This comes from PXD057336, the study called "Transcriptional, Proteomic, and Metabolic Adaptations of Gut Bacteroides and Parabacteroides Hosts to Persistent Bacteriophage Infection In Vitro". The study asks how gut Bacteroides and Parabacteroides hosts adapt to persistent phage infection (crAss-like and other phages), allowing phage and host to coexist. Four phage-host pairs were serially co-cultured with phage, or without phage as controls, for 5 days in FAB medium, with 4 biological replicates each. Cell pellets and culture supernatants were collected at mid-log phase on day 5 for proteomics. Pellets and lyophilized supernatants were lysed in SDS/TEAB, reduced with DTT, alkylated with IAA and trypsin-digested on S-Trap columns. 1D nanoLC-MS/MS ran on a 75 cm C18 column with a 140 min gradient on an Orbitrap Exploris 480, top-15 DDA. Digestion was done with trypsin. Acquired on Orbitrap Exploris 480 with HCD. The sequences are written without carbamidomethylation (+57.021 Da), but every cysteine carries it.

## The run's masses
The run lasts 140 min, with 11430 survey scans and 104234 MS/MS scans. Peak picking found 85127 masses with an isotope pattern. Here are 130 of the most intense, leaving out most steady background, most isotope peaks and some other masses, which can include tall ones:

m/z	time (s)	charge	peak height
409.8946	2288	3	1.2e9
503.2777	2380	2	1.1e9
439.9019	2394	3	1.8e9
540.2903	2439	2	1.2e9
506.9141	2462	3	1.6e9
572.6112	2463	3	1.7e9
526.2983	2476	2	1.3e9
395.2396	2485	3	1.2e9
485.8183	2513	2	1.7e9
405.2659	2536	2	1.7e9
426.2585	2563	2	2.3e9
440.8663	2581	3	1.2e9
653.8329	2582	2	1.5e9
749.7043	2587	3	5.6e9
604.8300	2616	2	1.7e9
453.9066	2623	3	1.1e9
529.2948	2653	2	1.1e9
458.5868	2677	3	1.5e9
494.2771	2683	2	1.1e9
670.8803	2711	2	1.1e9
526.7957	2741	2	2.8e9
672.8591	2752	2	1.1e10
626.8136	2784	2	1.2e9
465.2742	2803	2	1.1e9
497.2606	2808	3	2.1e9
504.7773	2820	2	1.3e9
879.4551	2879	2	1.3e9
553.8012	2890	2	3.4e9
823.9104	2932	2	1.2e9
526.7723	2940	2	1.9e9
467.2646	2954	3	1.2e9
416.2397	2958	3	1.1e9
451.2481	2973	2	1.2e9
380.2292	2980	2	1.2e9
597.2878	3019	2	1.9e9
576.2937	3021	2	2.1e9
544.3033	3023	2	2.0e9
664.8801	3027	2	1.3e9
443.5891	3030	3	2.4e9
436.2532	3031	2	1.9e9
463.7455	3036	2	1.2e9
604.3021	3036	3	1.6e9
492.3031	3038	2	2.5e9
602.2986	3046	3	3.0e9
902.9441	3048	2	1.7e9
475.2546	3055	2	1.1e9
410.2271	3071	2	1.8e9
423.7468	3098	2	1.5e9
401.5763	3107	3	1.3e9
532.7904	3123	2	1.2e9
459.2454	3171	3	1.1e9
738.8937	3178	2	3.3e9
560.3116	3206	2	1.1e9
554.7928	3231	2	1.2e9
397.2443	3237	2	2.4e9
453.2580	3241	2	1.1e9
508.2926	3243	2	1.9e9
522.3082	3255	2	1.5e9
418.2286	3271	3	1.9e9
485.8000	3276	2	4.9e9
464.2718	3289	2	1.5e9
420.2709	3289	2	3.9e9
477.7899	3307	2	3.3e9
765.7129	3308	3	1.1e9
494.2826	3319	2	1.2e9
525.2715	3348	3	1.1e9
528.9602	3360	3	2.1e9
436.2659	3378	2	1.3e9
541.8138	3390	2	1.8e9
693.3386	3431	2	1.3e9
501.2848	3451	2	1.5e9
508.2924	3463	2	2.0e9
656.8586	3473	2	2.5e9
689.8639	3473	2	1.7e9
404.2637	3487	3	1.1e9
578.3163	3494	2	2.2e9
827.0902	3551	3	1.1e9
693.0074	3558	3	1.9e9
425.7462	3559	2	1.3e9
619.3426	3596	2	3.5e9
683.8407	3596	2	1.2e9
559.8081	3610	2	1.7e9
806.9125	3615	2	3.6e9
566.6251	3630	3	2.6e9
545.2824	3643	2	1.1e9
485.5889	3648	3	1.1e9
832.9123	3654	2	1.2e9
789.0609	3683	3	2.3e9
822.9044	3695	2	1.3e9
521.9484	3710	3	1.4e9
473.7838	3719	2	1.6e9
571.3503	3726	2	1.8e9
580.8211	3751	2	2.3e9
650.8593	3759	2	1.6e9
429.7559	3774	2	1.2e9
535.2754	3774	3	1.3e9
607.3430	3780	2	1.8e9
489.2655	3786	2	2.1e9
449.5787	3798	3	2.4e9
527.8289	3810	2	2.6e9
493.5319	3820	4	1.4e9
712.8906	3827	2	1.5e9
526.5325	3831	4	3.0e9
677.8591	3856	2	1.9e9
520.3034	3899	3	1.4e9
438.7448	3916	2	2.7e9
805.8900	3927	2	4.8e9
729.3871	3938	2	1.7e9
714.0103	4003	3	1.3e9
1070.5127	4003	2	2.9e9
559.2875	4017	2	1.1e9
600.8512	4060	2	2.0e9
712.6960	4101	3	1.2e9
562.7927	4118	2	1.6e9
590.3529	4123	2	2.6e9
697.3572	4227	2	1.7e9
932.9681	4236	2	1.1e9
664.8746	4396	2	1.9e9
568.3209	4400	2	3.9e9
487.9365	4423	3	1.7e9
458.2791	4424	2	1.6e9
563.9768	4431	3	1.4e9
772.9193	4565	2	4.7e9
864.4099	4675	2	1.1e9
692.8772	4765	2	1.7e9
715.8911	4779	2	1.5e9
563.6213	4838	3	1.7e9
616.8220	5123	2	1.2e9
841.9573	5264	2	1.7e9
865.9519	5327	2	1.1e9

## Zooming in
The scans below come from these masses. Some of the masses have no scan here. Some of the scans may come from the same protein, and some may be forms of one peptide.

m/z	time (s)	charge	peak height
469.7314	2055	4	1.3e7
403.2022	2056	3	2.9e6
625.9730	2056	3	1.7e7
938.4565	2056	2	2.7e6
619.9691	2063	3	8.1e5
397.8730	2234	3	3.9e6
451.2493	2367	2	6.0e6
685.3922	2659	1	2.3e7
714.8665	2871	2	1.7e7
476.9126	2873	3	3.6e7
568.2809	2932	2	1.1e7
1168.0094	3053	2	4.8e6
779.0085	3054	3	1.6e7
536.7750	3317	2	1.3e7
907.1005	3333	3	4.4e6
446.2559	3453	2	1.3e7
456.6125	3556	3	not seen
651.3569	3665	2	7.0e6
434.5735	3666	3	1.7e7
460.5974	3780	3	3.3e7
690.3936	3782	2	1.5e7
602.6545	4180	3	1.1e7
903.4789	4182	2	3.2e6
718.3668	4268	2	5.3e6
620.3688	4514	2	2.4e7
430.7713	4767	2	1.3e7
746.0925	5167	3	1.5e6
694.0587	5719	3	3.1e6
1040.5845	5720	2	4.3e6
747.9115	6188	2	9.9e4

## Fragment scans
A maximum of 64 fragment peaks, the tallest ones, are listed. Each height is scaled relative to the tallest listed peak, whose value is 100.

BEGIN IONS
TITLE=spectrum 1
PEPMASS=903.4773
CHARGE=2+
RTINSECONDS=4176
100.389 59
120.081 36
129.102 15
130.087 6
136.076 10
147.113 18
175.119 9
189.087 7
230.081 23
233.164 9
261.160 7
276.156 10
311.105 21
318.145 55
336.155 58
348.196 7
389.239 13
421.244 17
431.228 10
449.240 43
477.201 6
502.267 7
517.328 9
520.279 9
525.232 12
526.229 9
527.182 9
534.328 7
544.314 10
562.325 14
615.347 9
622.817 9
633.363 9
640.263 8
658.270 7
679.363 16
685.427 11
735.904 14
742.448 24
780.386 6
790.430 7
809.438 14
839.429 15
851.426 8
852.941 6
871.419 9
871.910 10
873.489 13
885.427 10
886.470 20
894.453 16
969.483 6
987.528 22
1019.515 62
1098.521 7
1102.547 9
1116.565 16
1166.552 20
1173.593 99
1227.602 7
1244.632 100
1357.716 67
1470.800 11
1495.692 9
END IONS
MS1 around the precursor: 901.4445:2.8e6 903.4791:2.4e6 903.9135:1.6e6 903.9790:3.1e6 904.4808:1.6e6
Peptide call: TSFILAGENMGPAKLEK
Confidence: confident
Close rivals: none found
Marked peaks: imm. F (120.081), y1-H2O (129.102), y1-NH3 (130.087), y1 (147.113), b2 (189.087), internal FI-CO (233.164), internal FI (261.160), y2 (276.156), b3-H2O (318.145), b3 (336.155), y3 (389.239), a4 (421.244), b4-H2O (431.228), b4 (449.240), a5 (534.328), b5-H2O (544.314), b5 (562.325), b6-H2O (615.347), y12^2 (622.817), b6 (633.363), y13^2 (679.363), y6 (685.427), y14^2 (735.904), y7 (742.448), y15^2 (809.438), y8 (873.489), y9 (987.528), y10 (1116.565), y11 (1173.593), y12-NH3 (1227.602), y12 (1244.632), y13 (1357.716), y14 (1470.800)

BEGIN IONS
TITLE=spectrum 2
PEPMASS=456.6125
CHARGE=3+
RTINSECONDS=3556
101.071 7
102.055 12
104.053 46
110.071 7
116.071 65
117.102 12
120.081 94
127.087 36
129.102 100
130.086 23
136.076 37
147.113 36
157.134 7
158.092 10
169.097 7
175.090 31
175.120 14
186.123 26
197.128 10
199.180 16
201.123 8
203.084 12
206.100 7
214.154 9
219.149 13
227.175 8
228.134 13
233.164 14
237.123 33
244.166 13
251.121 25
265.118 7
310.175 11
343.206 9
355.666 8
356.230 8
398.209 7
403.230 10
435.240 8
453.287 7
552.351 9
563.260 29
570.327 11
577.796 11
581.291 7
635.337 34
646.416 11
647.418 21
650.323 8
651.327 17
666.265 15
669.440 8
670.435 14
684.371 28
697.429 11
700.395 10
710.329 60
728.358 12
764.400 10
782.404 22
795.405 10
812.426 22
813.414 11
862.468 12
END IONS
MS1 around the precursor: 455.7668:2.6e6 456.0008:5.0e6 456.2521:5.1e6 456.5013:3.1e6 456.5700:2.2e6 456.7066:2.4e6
Peptide call: KNLPVATDGIVLK
Confidence: fairly confident
Close rivals: none found
Marked peaks: y1-H2O (129.102), y1-NH3 (130.086), y1 (147.113), b3 (356.230), b4 (453.287), b5 (552.351)

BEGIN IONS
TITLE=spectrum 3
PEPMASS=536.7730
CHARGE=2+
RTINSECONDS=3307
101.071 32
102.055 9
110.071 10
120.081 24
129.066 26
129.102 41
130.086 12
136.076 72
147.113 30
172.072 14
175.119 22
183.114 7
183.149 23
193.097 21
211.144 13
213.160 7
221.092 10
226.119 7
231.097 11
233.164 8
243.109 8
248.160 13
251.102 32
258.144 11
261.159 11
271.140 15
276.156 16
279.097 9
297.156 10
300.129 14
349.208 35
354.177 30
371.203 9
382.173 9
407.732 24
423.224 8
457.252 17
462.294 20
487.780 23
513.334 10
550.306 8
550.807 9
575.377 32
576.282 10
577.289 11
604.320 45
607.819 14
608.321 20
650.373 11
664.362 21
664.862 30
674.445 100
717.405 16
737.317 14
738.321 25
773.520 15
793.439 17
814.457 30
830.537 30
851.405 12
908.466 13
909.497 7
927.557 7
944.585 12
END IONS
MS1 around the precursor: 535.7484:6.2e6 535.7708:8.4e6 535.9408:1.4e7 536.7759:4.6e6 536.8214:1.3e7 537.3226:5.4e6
Peptide call: EEPLFANPR
Confidence: confident
Close rivals: none found
Marked peaks: a1 (102.055), imm. F (120.081), y1 (175.119), a2 (231.097), y7^2 (407.732), y4 (457.252), y5 (604.320), y6 (717.405), y7 (814.457)

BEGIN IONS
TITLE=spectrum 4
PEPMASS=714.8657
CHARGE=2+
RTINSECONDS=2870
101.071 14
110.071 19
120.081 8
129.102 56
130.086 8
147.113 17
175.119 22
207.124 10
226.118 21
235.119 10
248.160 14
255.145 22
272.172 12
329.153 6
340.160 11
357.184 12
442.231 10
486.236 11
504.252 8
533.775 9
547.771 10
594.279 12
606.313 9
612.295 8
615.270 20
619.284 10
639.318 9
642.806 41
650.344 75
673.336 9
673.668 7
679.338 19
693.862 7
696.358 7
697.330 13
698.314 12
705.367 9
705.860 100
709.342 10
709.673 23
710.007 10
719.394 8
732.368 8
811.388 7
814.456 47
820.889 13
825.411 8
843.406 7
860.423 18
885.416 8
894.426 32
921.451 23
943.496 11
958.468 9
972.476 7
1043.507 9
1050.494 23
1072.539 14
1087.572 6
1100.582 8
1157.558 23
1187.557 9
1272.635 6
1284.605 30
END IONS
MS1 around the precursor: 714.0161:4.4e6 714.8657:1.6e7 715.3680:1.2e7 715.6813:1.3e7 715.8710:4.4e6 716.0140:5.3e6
Peptide call: EAREEPLFANPR
Confidence: confident
Close rivals: none found
Marked peaks: imm. F (120.081), y1 (175.119), y2-NH3 (255.145), y2 (272.172), b3-NH3 (340.160), b3 (357.184), b4 (486.236), y10-NH3^2 (606.313), b5 (615.270), y11^2 (650.344), p-H2O^2 (705.860), y7 (814.456), b7 (825.411), y8 (943.496), b8 (972.476), b9 (1043.507), y9 (1072.539), b10 (1157.558)
Apparently also in the isolation window: GGNKFDLQPHESDITEQTK (3+, m/z 715.35): y1 (147.113), y2 (248.160), b6 (619.284), y6 (719.394), b7 (732.368), b8 (860.423), y8 (921.451), y9 (1050.494), y10 (1187.557), y11 (1284.605)

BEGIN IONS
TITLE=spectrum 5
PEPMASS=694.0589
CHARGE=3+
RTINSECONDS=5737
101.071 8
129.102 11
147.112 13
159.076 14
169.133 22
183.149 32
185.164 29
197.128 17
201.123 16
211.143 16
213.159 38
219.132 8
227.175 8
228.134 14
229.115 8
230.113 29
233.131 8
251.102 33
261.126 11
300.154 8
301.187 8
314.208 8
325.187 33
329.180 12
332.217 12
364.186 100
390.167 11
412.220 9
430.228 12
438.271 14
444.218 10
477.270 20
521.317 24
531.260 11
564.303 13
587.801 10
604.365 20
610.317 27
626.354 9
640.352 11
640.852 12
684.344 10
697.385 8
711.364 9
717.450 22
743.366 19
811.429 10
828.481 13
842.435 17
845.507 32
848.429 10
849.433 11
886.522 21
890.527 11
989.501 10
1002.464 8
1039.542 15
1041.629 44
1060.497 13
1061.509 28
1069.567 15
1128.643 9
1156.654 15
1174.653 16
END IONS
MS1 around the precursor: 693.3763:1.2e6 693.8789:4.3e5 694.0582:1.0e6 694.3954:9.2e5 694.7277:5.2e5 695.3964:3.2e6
Peptide call: TGAVTPVANLDPVQLSGTIVK
Confidence: confident
Close rivals: none found
Marked peaks: imm. Q (101.071), y1-H2O (129.102), y1 (147.112), b2 (159.076), internal GAV (228.134), b3 (230.113), a4 (301.187), internal TIV (314.208), internal PVQ (325.187), b4 (329.180), b5-H2O (412.220), b5 (430.228), internal PVQL (438.271), y10^2 (521.317), y6 (604.365), internal PVANLD (610.317), b7 (626.354), b8 (697.385), y7 (717.450), b9 (811.429), y8-NH3 (828.481), y8 (845.507), b11 (1039.542), y10 (1041.629), y11 (1156.654)

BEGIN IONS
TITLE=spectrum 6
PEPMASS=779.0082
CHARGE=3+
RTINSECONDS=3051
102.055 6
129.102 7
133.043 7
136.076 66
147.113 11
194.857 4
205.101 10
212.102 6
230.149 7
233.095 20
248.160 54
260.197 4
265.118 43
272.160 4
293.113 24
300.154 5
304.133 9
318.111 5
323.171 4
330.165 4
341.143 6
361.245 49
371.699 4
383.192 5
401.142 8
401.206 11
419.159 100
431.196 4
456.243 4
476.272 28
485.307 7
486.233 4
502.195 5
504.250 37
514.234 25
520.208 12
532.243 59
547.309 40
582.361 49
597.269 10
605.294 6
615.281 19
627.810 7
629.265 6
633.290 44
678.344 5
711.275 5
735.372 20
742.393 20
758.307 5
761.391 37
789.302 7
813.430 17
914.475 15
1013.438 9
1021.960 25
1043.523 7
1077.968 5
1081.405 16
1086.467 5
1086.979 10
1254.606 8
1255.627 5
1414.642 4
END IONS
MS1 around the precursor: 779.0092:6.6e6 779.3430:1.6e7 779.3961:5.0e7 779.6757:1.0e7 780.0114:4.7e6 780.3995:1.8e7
Peptide call: YEGEAAHYCPNETACPPQIK
Confidence: confident
Close rivals: none found
Marked peaks: imm. E (102.055), y1-H2O (129.102), imm. C(cam) (133.043), imm. Y (136.076), y1 (147.113), y2 (260.197), a2 (265.118), b2 (293.113), internal PPQ (323.171), internal PNE (341.143), y6^2 (371.699), y4 (485.307), y5 (582.361), y11^2 (627.810), b12^2 (711.275), y6 (742.393), b7 (758.307), y7 (813.430), y8 (914.475), y18-NH3^2 (1013.438), y18^2 (1021.960), y9 (1043.523), y19-NH3^2 (1077.968), b9 (1081.405), y19^2 (1086.467), y11 (1254.606), y12 (1414.642)

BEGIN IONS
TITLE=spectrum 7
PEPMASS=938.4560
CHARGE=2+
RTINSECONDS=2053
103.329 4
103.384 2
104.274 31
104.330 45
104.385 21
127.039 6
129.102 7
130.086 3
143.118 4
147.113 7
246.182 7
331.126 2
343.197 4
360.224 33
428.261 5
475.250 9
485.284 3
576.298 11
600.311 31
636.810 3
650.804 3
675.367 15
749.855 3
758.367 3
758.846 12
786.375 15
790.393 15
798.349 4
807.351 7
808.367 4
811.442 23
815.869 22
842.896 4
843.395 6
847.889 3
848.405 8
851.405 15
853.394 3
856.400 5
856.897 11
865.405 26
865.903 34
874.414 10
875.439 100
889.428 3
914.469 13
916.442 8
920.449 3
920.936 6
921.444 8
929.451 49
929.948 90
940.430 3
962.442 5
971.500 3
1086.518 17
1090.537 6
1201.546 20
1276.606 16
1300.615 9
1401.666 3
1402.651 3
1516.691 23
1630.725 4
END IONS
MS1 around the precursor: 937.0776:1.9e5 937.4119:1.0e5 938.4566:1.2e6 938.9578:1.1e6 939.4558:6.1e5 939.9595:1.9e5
Peptide call: AVTRGDGEKGDDVTDNVK
Confidence: confident
Close rivals: none found
Marked peaks: y1-H2O (129.102), y1-NH3 (130.086), a2 (143.118), y1 (147.113), y2 (246.182), internal TDN (331.126), y3-NH3 (343.197), y3 (360.224), b4 (428.261), y4 (475.250), b5 (485.284), y5 (576.298), b6 (600.311), b13^2 (650.804), y6 (675.367), b15^2 (758.846), b8 (786.375), y7 (790.393), b16-NH3^2 (807.351), b16^2 (815.869), y16^2 (853.394), b17-H2O^2 (856.400), b17-NH3^2 (856.897), b17^2 (865.405), b17^2+i (865.903), b9 (914.469), p-H2O^2 (929.451), p-NH3^2 (929.948), y9 (962.442), b10 (971.500), b11 (1086.518), y10 (1090.537), b12 (1201.546), y12 (1276.606), b13 (1300.615), b14 (1401.666), b15 (1516.691), b16 (1630.725)

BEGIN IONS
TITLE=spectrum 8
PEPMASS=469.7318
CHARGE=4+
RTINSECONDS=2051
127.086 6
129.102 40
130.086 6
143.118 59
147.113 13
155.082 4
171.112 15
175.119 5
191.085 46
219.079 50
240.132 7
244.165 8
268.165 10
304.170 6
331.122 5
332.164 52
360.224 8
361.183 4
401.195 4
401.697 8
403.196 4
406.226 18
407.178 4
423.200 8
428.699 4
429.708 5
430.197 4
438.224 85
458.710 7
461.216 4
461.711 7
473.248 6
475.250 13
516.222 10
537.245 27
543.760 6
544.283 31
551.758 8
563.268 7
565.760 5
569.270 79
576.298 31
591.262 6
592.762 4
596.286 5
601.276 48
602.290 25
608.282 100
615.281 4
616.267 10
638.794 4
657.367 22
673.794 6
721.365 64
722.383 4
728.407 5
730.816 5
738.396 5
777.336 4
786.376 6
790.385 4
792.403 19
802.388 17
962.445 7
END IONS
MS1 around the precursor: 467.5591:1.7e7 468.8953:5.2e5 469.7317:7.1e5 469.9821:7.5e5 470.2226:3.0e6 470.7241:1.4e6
Same neutral mass as scan 7, at another charge and at about the same time. Shared peaks include that scan's b8, y1, y3, y4, y5, y7 and y9.
Peptide call: AVTRGDGEKGDDVTDNVK
Confidence: confident
Close rivals: none found
Marked peaks: y1-H2O (129.102), y1-NH3 (130.086), a2 (143.118), y1 (147.113), b2 (171.112), a3 (244.165), internal TDN (331.122), y3 (360.224), y4 (475.250), b11^2 (543.760), y16^3 (569.270), y5 (576.298), b12-NH3^2 (592.762), b12^2 (601.276), y17^3 (602.290), b8 (786.376), y7 (790.385), y9 (962.445)
Apparently also in the isolation window: M(+15.99)AIANTM(+15.99)R (2+, m/z 470.22): y1 (175.119), b2 (219.079), b3 (332.164), y3 (423.200), y4 (537.245), y5 (608.282), y6 (721.365), y7 (792.403)

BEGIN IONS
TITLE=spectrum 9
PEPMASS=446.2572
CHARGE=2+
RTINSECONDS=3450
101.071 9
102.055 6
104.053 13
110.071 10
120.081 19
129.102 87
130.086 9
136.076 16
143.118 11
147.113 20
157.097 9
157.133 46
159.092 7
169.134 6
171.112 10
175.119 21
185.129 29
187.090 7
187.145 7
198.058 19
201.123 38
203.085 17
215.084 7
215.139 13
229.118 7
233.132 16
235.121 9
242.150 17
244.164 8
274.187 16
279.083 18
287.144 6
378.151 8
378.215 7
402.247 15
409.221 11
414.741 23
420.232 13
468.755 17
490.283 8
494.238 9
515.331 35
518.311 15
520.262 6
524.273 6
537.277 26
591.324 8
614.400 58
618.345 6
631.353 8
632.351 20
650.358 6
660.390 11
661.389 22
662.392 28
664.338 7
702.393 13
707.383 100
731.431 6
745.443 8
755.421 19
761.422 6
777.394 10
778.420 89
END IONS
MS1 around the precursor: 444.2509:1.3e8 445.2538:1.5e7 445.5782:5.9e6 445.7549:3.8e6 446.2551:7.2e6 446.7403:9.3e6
Peptide call: IAGLQFSR
Confidence: confident
Close rivals: none found
Marked peaks: imm. Q (101.071), imm. F (120.081), a2 (157.133), y1 (175.119), b2 (185.129), b3 (242.150), y3 (409.221), y4 (537.277), y5-H2O (632.351), y5 (650.358), y6 (707.383), y7 (778.420)
Apparently also in the isolation window: M(+15.99)MVILNR (2+, m/z 446.74): b2 (279.083), b3 (378.151), y3 (402.247), y4 (515.331), y5 (614.400), y6 (745.443)

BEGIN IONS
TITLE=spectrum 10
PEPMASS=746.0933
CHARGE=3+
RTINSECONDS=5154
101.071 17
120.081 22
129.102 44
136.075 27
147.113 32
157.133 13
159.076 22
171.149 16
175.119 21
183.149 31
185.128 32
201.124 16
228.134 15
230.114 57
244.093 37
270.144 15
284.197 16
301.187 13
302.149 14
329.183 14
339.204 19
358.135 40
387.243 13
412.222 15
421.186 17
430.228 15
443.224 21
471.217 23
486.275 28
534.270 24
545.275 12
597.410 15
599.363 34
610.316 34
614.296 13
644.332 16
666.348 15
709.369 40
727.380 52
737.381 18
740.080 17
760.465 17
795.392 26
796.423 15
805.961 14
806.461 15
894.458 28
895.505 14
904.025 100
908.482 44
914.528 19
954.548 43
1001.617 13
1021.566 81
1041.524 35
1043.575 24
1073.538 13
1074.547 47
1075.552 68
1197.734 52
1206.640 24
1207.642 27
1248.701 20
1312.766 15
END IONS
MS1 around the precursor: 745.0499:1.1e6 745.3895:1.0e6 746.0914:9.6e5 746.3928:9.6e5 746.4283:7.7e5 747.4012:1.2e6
Against scan 5, this peptide measures about 156.10 Da heavier. Shared peaks include that scan's b2, b3, b4 and b5. Shifted by that mass, divided by the ion's charge: scan 5's y6 to 760.465 (y7 here), y8 to 1001.617 (y9 here), y10 to 1197.734 (y11 here), y10^2 to 599.363 (y11^2 here), y11 to 1312.766 (y12 here).
Peptide call: TGAVTPVANLDPVQLSGTIVKR
Confidence: fairly confident
Close rivals: none found
Marked peaks: imm. Q (101.071), b2 (159.076), y1 (175.119), internal GAV (228.134), b3 (230.114), a4 (301.187), b4 (329.183), b5-H2O (412.222), b5 (430.228), y11^2 (599.363), internal PVANLD (610.316), p-H2O^3 (740.080), y7 (760.465), y15^2 (805.961), y15^2+i (806.461), y17-NH3^2 (895.505), y17^2 (904.025), y18^2 (954.548), y9 (1001.617), y11 (1197.734), y12 (1312.766)
Apparently also in the isolation window: DQNILTNTGLFQK (2+, m/z 746.39): y1 (147.113), b2 (244.093), b3 (358.135), b4 (471.217), y8 (908.482), y9 (1021.566), y11 (1248.701)

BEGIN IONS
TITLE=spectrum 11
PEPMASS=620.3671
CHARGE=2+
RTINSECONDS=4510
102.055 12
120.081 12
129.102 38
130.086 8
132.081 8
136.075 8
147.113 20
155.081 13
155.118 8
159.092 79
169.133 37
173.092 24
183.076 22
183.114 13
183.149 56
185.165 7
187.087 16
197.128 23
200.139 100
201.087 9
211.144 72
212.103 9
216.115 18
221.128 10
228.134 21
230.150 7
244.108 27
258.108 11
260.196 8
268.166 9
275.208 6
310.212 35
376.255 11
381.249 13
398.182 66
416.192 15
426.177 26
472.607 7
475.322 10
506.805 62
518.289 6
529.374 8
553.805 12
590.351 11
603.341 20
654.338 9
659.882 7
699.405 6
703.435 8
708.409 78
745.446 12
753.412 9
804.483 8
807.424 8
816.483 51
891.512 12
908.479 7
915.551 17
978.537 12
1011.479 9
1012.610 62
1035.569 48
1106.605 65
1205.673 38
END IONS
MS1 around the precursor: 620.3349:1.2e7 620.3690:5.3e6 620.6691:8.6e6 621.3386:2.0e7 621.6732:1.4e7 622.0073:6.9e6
Peptide call: NLPVATDGIVLK
Confidence: confident
Close rivals: none found
Marked peaks: y1-H2O (129.102), y1-NH3 (130.086), y1 (147.113), a2 (200.139), b2 (228.134), y2 (260.196), internal PVA (268.166), internal LPV (310.212), internal LPVA (381.249), y10^2 (506.805), y5 (529.374), y7 (745.446), y8 (816.483), y9 (915.551), y10 (1012.610)

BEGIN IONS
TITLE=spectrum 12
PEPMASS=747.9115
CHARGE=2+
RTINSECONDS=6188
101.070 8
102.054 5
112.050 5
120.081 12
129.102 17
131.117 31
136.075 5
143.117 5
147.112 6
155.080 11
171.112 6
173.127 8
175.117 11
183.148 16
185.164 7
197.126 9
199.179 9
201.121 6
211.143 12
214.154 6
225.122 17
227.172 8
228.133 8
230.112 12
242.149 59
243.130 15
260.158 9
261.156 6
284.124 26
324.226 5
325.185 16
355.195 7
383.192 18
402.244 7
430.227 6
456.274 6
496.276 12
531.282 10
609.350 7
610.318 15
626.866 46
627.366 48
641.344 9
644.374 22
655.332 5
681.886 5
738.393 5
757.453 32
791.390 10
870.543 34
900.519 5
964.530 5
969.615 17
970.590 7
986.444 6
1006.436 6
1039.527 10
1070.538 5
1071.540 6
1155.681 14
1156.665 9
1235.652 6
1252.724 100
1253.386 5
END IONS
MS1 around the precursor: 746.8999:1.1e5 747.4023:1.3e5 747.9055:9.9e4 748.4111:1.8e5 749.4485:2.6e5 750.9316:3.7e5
Against scan 5, the neutral mass is about 585.35 Da lighter. The peaks in common include scan 5's b3, b5 and b11. Shifted by that mass: that scan's y8 to 260.158 (y2 here), y10 to 456.274 (y4 here).
Peptide call: TGAVTPVANLDPVQL
Confidence: leaning
Close rivals: none found
Marked peaks: imm. Q (101.070), b3 (230.112), y2-H2O (242.149), y2-NH3 (243.130), y2 (260.158), b5 (430.227), y4 (456.274), b11 (1039.527), b13 (1235.652)

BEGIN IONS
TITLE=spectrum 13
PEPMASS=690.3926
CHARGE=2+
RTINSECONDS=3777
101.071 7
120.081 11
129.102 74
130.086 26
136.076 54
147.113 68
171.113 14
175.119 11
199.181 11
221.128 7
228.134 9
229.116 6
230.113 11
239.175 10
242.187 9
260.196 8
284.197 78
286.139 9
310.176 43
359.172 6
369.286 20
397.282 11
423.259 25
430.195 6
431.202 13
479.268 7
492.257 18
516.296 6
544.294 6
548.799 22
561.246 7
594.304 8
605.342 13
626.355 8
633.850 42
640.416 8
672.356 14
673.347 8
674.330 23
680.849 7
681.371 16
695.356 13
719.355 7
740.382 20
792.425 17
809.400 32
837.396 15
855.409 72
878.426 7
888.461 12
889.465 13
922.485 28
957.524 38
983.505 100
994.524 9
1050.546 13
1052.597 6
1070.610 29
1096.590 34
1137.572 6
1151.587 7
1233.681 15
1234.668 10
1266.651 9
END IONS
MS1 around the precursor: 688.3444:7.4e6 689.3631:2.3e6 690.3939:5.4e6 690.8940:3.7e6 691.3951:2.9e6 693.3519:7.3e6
Peptide call: LGLIKDTTDLYK
Confidence: confident
Close rivals: none found
Marked peaks: y1-H2O (129.102), y1-NH3 (130.086), imm. Y (136.076), y1 (147.113), b2 (171.113), internal DL (229.116), internal IK (242.187), b3 (284.197), y2 (310.176), a4 (369.286), b4 (397.282), y3 (423.259), b9^2 (479.268), y8^2 (492.257), y9^2 (548.799), y10^2 (605.342), y11^2 (633.850), y6 (740.382), y7-H2O (837.396), y7 (855.409), b9 (957.524), y8 (983.505), b10-H2O (1052.597), b10 (1070.610), y9 (1096.590), b11 (1233.681)

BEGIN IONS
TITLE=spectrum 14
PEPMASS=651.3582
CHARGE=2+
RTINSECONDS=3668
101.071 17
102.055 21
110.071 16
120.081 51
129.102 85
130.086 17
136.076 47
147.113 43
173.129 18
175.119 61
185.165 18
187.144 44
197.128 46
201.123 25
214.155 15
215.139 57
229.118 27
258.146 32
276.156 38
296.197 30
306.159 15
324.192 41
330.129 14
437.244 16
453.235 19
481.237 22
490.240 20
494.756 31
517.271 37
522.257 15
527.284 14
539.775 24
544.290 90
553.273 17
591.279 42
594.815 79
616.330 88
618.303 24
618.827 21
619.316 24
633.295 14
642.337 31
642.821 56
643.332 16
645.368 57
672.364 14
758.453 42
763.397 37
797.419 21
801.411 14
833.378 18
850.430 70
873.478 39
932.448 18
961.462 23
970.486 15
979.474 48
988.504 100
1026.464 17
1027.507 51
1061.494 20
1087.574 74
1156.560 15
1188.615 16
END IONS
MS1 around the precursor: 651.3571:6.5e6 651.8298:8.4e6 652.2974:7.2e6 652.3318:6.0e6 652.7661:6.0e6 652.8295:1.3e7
Peptide call: LTVDDIKNLDR
Confidence: confident
Close rivals: none found
Marked peaks: y1 (175.119), a2 (187.144), b2-H2O (197.128), b2 (215.139), b3-H2O (296.197), internal VDD (330.129), y7^2 (437.244), y8^2 (494.756), y4 (517.271), y9^2 (544.290), y10^2 (594.815), y5 (645.368), y6 (758.453), y7 (873.478), y8-H2O (970.486), y8 (988.504), y9 (1087.574), y10 (1188.615)
Apparently also in the isolation window: QIEMELSPEAR (2+, m/z 651.82): y6 (672.364), y7 (801.411), y8 (932.448), y9 (1061.494)

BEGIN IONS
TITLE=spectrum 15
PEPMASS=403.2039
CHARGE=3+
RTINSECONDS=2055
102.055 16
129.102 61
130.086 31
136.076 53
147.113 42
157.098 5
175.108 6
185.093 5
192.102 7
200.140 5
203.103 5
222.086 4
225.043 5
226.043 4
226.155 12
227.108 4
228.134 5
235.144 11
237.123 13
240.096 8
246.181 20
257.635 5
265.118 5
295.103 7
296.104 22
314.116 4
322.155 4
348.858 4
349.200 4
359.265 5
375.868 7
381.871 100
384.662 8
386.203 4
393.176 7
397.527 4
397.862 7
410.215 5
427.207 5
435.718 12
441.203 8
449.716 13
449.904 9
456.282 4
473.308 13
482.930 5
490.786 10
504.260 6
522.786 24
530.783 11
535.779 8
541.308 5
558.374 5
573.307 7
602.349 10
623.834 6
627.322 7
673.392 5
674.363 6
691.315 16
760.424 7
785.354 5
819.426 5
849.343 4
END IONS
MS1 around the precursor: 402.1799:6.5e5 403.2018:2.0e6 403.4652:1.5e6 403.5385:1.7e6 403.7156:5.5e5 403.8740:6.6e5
Peptide call: M(+15.99)GDKSAENIVK
Confidence: confident
Close rivals: none found
Marked peaks: imm. E (102.055), y1-H2O (129.102), y1-NH3 (130.086), y1 (147.113), y2 (246.181), y3 (359.265), p-CH4SO^3 (381.871), p-NH3^3 (397.527), y4-NH3 (456.282), y4 (473.308), y10^2 (530.783), y5 (602.349), y6 (673.392), y7 (760.424), b8 (849.343)

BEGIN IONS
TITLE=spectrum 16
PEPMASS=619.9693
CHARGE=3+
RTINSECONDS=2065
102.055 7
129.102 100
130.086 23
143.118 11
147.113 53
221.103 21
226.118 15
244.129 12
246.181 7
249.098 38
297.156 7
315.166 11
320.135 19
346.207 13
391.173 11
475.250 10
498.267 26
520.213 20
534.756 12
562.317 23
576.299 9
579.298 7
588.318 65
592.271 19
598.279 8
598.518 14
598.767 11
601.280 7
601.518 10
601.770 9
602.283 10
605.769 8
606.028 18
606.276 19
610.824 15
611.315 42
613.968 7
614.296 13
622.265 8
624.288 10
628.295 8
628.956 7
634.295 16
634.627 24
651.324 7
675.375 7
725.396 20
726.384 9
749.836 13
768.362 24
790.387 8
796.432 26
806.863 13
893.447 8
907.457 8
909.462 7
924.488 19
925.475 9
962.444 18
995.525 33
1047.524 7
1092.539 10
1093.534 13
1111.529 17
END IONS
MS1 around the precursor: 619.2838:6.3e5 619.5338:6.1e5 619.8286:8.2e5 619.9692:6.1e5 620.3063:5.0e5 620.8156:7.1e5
Peptide call: AVTRGD(-18.01)GEKGDDVTDNVK
Confidence: doubtful
Close rivals: AVTRGDGE(-18.01)KGDDVTDNVK (doubtful); AVT(-18.01)RGDGEKGDDVTDNVK (doubtful)
Marked peaks, assuming the first: imm. E (102.055), y1-H2O (129.102), y1-NH3 (130.086), a2 (143.118), y1 (147.113), y2 (246.181), internal GEK-H2O (297.156), internal GEK (315.166), y4 (475.250), b11^2 (534.756), y5 (576.299), b12^2 (592.271), p-H2O^3 (613.968), p-NH3^3 (614.296), b15^2 (749.836), b8 (768.362), y7 (790.387), b16^2 (806.863), y9 (962.444)

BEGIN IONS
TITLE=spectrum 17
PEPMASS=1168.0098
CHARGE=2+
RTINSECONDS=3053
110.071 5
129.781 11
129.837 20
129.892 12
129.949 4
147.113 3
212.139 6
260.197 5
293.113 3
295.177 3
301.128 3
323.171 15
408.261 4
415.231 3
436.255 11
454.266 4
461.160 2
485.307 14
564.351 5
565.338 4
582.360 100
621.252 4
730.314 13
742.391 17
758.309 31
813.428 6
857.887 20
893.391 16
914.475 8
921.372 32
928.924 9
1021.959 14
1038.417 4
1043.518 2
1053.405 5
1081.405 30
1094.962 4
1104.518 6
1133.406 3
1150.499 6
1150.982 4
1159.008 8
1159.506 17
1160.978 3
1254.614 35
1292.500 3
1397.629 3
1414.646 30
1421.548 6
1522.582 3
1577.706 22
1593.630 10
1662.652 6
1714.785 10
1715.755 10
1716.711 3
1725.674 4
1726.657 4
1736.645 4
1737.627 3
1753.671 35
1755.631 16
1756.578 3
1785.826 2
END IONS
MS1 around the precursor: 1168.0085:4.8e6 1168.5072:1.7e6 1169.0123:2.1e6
The same neutral mass as scan 6, at another charge and at about the same time. Recurring here: that scan's y5, y6, y7, y8, y9, y11, y12 and y18^2.
Peptide call: YEGEAAHYCPNETACPPQIK
Confidence: confident
Close rivals: none found
Marked peaks: imm. H (110.071), y1 (147.113), y2 (260.197), b2 (293.113), internal HY (301.128), internal PPQ (323.171), internal PPQI (436.255), internal HYC (461.160), y4 (485.307), y5-NH3 (565.338), y5 (582.360), b6 (621.252), a7 (730.314), y6 (742.391), b7 (758.309), y7 (813.428), y14^2 (857.887), y8 (914.475), b8 (921.372), y16^2 (928.924), y18^2 (1021.959), b18^2 (1038.417), y9 (1043.518), a9 (1053.405), b9 (1081.405), b19^2 (1094.962), p-H2O^2 (1159.008), p-NH3^2 (1159.506), y11 (1254.614), b11 (1292.500), y12-NH3 (1397.629), y12 (1414.646), b12 (1421.548), b13 (1522.582), y13 (1577.706), b14 (1593.630), b15-NH3 (1736.645), b15 (1753.671)

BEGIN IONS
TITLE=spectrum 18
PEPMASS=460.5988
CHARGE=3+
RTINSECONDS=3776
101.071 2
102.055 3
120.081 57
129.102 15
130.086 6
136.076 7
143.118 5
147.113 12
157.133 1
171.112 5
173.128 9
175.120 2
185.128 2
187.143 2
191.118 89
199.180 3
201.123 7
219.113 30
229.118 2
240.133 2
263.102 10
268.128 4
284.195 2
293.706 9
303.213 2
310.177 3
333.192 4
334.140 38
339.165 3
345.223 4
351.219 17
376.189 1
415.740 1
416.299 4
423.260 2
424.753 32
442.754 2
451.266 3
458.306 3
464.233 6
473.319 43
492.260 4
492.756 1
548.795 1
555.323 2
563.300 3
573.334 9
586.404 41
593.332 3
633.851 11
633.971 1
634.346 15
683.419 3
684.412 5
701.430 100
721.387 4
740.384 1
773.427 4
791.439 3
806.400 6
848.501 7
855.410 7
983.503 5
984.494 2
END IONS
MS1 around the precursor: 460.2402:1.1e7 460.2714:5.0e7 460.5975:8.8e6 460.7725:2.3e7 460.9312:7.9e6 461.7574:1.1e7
Same neutral mass as scan 13, in a different charge state and at about the same time. The peaks in common include that scan's y2, y3, y6, y7, y8, y8^2, y9^2 and y11^2.
Peptide call: LGLIKDTTDLYK
Confidence: fairly confident
Close rivals: none found
Marked peaks: y1-H2O (129.102), y1-NH3 (130.086), imm. Y (136.076), a2 (143.118), y1 (147.113), b2 (171.112), b3 (284.195), y2 (310.177), y3 (423.260), y8^2 (492.260), y9^2 (548.795), y11^2 (633.851), y6 (740.384), y7 (855.410), y8 (983.503)

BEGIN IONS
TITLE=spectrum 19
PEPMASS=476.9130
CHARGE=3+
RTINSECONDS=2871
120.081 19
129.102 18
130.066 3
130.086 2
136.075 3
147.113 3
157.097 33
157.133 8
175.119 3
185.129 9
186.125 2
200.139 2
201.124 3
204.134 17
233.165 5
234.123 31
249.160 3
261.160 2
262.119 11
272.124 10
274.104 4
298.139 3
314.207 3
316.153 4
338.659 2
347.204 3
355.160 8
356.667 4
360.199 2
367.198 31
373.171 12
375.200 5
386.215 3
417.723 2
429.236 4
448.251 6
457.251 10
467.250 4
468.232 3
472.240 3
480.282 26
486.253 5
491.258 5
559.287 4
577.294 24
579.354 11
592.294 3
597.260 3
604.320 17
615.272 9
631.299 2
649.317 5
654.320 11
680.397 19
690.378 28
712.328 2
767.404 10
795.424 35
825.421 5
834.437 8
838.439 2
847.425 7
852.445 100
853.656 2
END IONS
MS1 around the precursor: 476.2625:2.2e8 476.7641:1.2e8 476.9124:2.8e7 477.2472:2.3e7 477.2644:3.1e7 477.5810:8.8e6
Compared with scan 3, the neutral mass is about 356.19 Da heavier. Recurring here: scan 3's y1, y4 and y5.
Peptide call: EAREEPLFANPR
Confidence: fairly confident
Close rivals: none found
Marked peaks: imm. F (120.081), y1 (175.119), b6^2 (356.667), y3 (386.215), y4 (457.251), b5-H2O (597.260), y5 (604.320), b5 (615.272), b6 (712.328)
Apparently also in the isolation window: VGDTVLYGK (2+, m/z 476.26): y1 (147.113), b2 (157.097), y2 (204.134), b3 (272.124), y3 (367.198), b4 (373.171), b5 (472.240), y4 (480.282), y5 (579.354), y6 (680.397), y7 (795.424), y8 (852.445)

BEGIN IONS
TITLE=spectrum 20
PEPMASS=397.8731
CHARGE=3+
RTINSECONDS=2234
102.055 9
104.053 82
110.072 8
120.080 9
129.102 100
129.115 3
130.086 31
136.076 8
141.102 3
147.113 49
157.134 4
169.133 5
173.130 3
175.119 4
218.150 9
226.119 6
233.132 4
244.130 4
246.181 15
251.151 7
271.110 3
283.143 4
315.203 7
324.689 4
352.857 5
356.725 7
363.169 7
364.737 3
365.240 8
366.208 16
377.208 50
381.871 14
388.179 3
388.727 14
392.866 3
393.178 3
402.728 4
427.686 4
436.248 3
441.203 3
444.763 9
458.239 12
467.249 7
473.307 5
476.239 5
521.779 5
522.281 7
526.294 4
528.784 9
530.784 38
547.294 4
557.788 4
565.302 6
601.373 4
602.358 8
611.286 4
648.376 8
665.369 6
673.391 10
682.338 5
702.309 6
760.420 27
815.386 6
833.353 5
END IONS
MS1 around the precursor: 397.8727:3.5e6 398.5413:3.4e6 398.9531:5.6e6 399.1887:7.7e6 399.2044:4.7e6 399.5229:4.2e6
Against scan 15, this peptide measures about 15.99 Da lighter. The peaks in common include scan 15's y1, y2, y4, y5, y6, y7 and y10^2. Moved by the same mass: that scan's b8 to 833.353.
Peptide call: MGDKSAENIVK
Confidence: confident
Close rivals: none found
Marked peaks: imm. E (102.055), imm. M (104.053), y1-H2O (129.102), y1-NH3 (130.086), y1 (147.113), internal DK (244.130), y2 (246.181), y8-NH3^2 (436.248), y8^2 (444.763), y4 (473.307), y10-H2O^2 (521.779), y10-H2O^2+i (522.281), y10^2 (530.784), y5 (602.358), y6 (673.391), y7 (760.420), b8 (833.353)

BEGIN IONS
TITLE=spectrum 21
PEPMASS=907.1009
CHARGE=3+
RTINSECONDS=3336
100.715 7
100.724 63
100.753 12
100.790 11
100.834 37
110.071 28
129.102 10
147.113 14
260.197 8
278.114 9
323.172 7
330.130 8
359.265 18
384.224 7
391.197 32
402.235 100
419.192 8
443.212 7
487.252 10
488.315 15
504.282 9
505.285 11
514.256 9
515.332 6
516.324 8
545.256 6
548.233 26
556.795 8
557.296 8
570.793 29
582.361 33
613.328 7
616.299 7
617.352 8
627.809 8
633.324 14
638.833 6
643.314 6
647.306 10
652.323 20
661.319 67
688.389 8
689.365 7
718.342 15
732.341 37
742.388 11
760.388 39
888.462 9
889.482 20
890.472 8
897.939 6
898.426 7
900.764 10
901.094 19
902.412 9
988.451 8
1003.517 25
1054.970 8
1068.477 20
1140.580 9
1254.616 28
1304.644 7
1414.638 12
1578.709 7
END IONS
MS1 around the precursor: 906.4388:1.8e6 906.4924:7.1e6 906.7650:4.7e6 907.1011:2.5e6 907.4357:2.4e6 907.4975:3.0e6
Peptide call: LIRYEGEAAHYCPNETACPPQIK isolated at M+2
Confidence: fairly confident
Close rivals: none found
Marked peaks: imm. H (110.071), y1-H2O (129.102), y1 (147.113), y2 (260.197), internal PPQ (323.172), b10^2 (570.793), y5 (582.361), y11^2 (627.809), b11-H2O^2 (643.314), b11^2 (652.323), b12^2 (732.341), y6 (742.388), p-NH3^3 (900.764), p-NH3^3+i (901.094), b15^2 (902.412), b17^2 (988.451), b9 (1003.517), b18^2 (1068.477), b10 (1140.580), y11 (1254.616), y12 (1414.638)

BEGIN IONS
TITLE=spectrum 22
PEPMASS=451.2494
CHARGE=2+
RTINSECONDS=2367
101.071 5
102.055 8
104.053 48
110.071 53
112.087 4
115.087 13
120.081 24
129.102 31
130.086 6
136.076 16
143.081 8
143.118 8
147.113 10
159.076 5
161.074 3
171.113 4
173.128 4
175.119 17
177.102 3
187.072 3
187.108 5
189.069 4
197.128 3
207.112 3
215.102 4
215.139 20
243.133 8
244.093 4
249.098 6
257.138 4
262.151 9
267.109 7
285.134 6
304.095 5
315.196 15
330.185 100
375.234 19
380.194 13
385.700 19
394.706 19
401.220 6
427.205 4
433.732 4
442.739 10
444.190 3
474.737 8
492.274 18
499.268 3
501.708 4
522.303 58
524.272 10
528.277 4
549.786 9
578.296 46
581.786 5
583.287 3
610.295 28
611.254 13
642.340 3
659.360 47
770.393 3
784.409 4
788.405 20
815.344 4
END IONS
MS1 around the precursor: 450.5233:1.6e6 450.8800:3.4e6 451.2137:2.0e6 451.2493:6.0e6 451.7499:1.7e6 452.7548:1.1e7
Peptide call: IEHFISR
Confidence: confident
Close rivals: none found
Marked peaks: imm. E (102.055), imm. H (110.071), imm. R-NH3 (112.087), imm. F (120.081), y1 (175.119), a2 (215.139), b2 (243.133), internal EH-H2O (249.098), internal HF-CO (257.138), y2 (262.151), internal EH (267.109), internal HF (285.134), y5^2 (330.185), y3 (375.234), b3 (380.194), y6-H2O^2 (385.700), y6^2 (394.706), p-NH3^2 (442.739), y4 (522.303), y5-NH3 (642.340), y5 (659.360), y6-H2O (770.393), y6 (788.405)

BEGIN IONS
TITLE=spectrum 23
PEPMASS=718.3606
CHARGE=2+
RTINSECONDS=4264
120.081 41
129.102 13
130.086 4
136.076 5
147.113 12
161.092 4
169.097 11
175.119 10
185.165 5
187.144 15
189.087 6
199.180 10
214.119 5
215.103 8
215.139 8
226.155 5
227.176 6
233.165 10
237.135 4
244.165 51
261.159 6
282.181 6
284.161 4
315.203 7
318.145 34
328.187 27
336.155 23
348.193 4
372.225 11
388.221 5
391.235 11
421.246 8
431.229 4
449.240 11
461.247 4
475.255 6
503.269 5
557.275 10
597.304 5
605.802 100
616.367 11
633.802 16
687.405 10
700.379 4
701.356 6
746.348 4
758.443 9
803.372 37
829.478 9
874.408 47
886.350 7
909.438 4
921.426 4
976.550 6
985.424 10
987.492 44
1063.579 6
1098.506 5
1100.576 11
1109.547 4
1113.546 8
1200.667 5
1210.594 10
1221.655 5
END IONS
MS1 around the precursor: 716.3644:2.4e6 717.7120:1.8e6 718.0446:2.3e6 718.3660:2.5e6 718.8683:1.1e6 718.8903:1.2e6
Against scan 1, the neutral mass is about 370.23 Da lighter. Recurring here: that scan's b2, b3, b4 and y1. Shifted by that mass: scan 1's y10 to 746.348 (y7 here), y11 to 803.372 (y8 here), y12 to 874.408 (y9 here), y13 to 987.492 (y10 here), y14 to 1100.576 (y11 here).
Peptide call: TSFILAGENMGPAK
Confidence: fairly confident
Close rivals: TSFILAGENMGAPK (doubtful)
Marked peaks, assuming the first: imm. F (120.081), y1-H2O (129.102), y1-NH3 (130.086), y1 (147.113), a2 (161.092), b2 (189.087), y3 (315.203), b3-H2O (318.145), b3 (336.155), internal SFI (348.193), y4 (372.225), a4 (421.246), b4-H2O (431.229), b4 (449.240), y5 (503.269), y7 (746.348), y8 (803.372), y9 (874.408), y10 (987.492), y11 (1100.576)

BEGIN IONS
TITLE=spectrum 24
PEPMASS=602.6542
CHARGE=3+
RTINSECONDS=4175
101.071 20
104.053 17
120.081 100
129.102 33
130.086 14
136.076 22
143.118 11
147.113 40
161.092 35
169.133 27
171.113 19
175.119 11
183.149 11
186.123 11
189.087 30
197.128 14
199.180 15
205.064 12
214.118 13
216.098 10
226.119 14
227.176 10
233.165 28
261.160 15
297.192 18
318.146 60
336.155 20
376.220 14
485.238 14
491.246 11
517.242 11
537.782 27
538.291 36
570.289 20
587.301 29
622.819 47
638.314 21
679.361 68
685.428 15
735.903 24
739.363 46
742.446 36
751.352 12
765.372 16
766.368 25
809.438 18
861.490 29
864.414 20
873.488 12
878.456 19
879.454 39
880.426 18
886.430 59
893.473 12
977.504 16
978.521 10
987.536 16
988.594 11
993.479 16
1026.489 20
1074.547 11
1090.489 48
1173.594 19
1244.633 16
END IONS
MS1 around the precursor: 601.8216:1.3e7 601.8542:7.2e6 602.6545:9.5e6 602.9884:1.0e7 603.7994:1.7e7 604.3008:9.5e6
The same neutral mass as scan 1, at another charge and at about the same time. Shared peaks include that scan's y8, y9, y11, y12, y12^2, y13^2, y14^2 and y15^2.
Peptide call: TSFILAGENMGPAKLEK
Confidence: confident
Close rivals: none found
Marked peaks: imm. M (104.053), imm. F (120.081), y1-H2O (129.102), y1-NH3 (130.086), y1 (147.113), a2 (161.092), b2 (189.087), internal IL-CO (199.180), internal GPA (226.119), internal IL (227.176), internal FI-CO (233.165), internal FI (261.160), internal PAK (297.192), b3-H2O (318.146), b3 (336.155), y11^2 (587.301), y12^2 (622.819), y13^2 (679.361), y6 (685.428), y14^2 (735.903), y7 (742.446), y15^2 (809.438), y8 (873.488), y9 (987.536), y11 (1173.594), y12 (1244.633)
Apparently also in the isolation window: IGM(+15.99)FTFDTQK (2+, m/z 602.29): b2 (171.113), y3 (376.220), y4 (491.246), y5 (638.314), y6 (739.363), y7 (886.430), y9 (1090.489)

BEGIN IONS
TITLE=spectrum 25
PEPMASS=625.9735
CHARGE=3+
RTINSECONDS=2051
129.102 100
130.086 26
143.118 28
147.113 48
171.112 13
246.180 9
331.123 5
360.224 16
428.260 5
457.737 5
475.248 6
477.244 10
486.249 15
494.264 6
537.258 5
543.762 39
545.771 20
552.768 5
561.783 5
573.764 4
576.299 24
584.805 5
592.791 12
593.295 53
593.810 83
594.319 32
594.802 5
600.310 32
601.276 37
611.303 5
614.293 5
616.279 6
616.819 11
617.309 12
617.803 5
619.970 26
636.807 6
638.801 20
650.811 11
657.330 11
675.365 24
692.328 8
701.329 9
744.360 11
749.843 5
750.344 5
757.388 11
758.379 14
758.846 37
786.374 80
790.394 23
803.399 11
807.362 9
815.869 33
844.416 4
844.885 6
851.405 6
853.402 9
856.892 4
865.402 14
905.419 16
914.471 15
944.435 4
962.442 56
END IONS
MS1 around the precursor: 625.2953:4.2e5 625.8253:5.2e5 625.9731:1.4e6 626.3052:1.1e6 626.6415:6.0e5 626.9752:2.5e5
Same neutral mass as scan 8, at another charge and at about the same time. Shared peaks include scan 8's b11^2, b12^2, y1, y3, y4, y5, y7 and y9.
Peptide call: AVTRGDGEKGDDVTDNVK
Confidence: confident
Close rivals: none found
Marked peaks: y1-H2O (129.102), y1-NH3 (130.086), a2 (143.118), y1 (147.113), b2 (171.112), y2 (246.180), internal TDN (331.123), y3 (360.224), b4 (428.260), b9^2 (457.737), y4 (475.248), b10-H2O^2 (477.244), b10^2 (486.249), y10-NH3^2 (537.258), b11^2 (543.762), y10^2 (545.771), y5 (576.299), b6 (600.310), b12^2 (601.276), p-H2O^3 (619.970), y12^2 (638.801), b13^2 (650.811), b7 (657.330), y6 (675.365), b14-H2O^2 (692.328), b14^2 (701.329), b15-H2O^2 (749.843), b15-H2O^2+i (750.344), a8 (758.379), b15^2 (758.846), b8 (786.374), y7 (790.394), b16-NH3^2 (807.362), b16^2 (815.869), y16-NH3^2 (844.885), y16^2 (853.402), b17-NH3^2 (856.892), b17^2 (865.402), y8 (905.419), b9 (914.471), y9-H2O (944.435), y9 (962.442)

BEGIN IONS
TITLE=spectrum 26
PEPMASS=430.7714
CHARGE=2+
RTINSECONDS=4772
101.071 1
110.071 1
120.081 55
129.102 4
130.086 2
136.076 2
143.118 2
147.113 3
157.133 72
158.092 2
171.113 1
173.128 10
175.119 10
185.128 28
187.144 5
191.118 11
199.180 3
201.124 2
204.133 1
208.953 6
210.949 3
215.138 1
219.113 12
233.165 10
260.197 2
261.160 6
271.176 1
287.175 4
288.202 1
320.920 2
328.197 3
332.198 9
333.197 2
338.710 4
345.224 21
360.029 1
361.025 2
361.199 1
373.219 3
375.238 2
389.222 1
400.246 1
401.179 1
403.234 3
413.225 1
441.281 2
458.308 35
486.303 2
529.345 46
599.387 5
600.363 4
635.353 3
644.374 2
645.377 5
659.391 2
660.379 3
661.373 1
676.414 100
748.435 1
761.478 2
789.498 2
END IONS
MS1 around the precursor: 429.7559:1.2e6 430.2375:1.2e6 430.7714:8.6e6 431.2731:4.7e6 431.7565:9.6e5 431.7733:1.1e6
Peptide call: ALFALGIR
Confidence: confident
Close rivals: none found
Marked peaks: imm. F (120.081), internal LG-CO (143.118), a2 (157.133), y1-NH3 (158.092), internal LG (171.113), y1 (175.119), b2 (185.128), internal FA-CO (191.118), internal FA (219.113), internal LF-CO (233.165), internal LF (261.160), y2-NH3 (271.176), y2 (288.202), y3-NH3 (328.197), b3 (332.198), y6^2 (338.710), y3 (345.224), a4 (375.238), b4 (403.234), y4-NH3 (441.281), y4 (458.308), y5 (529.345), y6-NH3 (659.391), y6 (676.414), y7 (789.498)

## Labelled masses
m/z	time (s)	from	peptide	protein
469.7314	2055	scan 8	AVTRGDGEKGDDVTDNVK	ligA
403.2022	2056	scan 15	M(+15.99)GDKSAENIVK	ligA
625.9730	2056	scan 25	AVTRGDGEKGDDVTDNVK	ligA
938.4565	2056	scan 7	AVTRGDGEKGDDVTDNVK	ligA
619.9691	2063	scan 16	AVTRGD(-18.01)GEKGDDVTDNVK (site uncertain)	ligA
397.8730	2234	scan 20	MGDKSAENIVK	ligA
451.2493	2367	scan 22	IEHFISR	ligA
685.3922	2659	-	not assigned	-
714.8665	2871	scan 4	EAREEPLFANPR	ligA
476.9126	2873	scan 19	EAREEPLFANPR	ligA
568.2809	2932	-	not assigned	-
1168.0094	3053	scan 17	YEGEAAHYCPNETACPPQIK	ligA
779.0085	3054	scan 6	YEGEAAHYCPNETACPPQIK	ligA
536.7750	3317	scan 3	EEPLFANPR	ligA
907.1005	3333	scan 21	LIRYEGEAAHYCPNETACPPQIK isolated at M+2	ligA
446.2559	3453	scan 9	IAGLQFSR	ligA
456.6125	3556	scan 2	KNLPVATDGIVLK	ligA
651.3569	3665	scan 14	LTVDDIKNLDR	ligA
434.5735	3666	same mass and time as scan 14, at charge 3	LTVDDIKNLDR	ligA
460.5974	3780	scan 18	LGLIKDTTDLYK	ligA
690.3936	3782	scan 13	LGLIKDTTDLYK	ligA
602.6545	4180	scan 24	TSFILAGENMGPAKLEK	ligA
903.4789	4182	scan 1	TSFILAGENMGPAKLEK	ligA
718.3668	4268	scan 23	TSFILAGENMGPAK	ligA
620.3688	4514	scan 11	NLPVATDGIVLK	ligA
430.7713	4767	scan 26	ALFALGIR	ligA
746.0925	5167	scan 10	TGAVTPVANLDPVQLSGTIVKR	ligA
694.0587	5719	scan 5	TGAVTPVANLDPVQLSGTIVK	ligA
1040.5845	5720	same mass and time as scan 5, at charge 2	TGAVTPVANLDPVQLSGTIVK	ligA
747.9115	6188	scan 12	TGAVTPVANLDPVQL (uncertain)	ligA, if the peptide is right

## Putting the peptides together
- Scans 1, 2, 3, 4, 5, 6, 7, 8, 9, 10, 11, 13, 14, 15, 16, 17, 18, 19, 20, 21, 22, 23, 24, 25 and 26: 17 peptides of DNA ligase (ligA, A0AAQ0LPU5, Bacteroides intestinalis). These scans cover residues 130-147, 185-196, 272-284, 328-349, 410-432, 435-441, 460-493, 506-513, 573-580 and 630-646 of its 665 residues. Scan 12 may belong here too.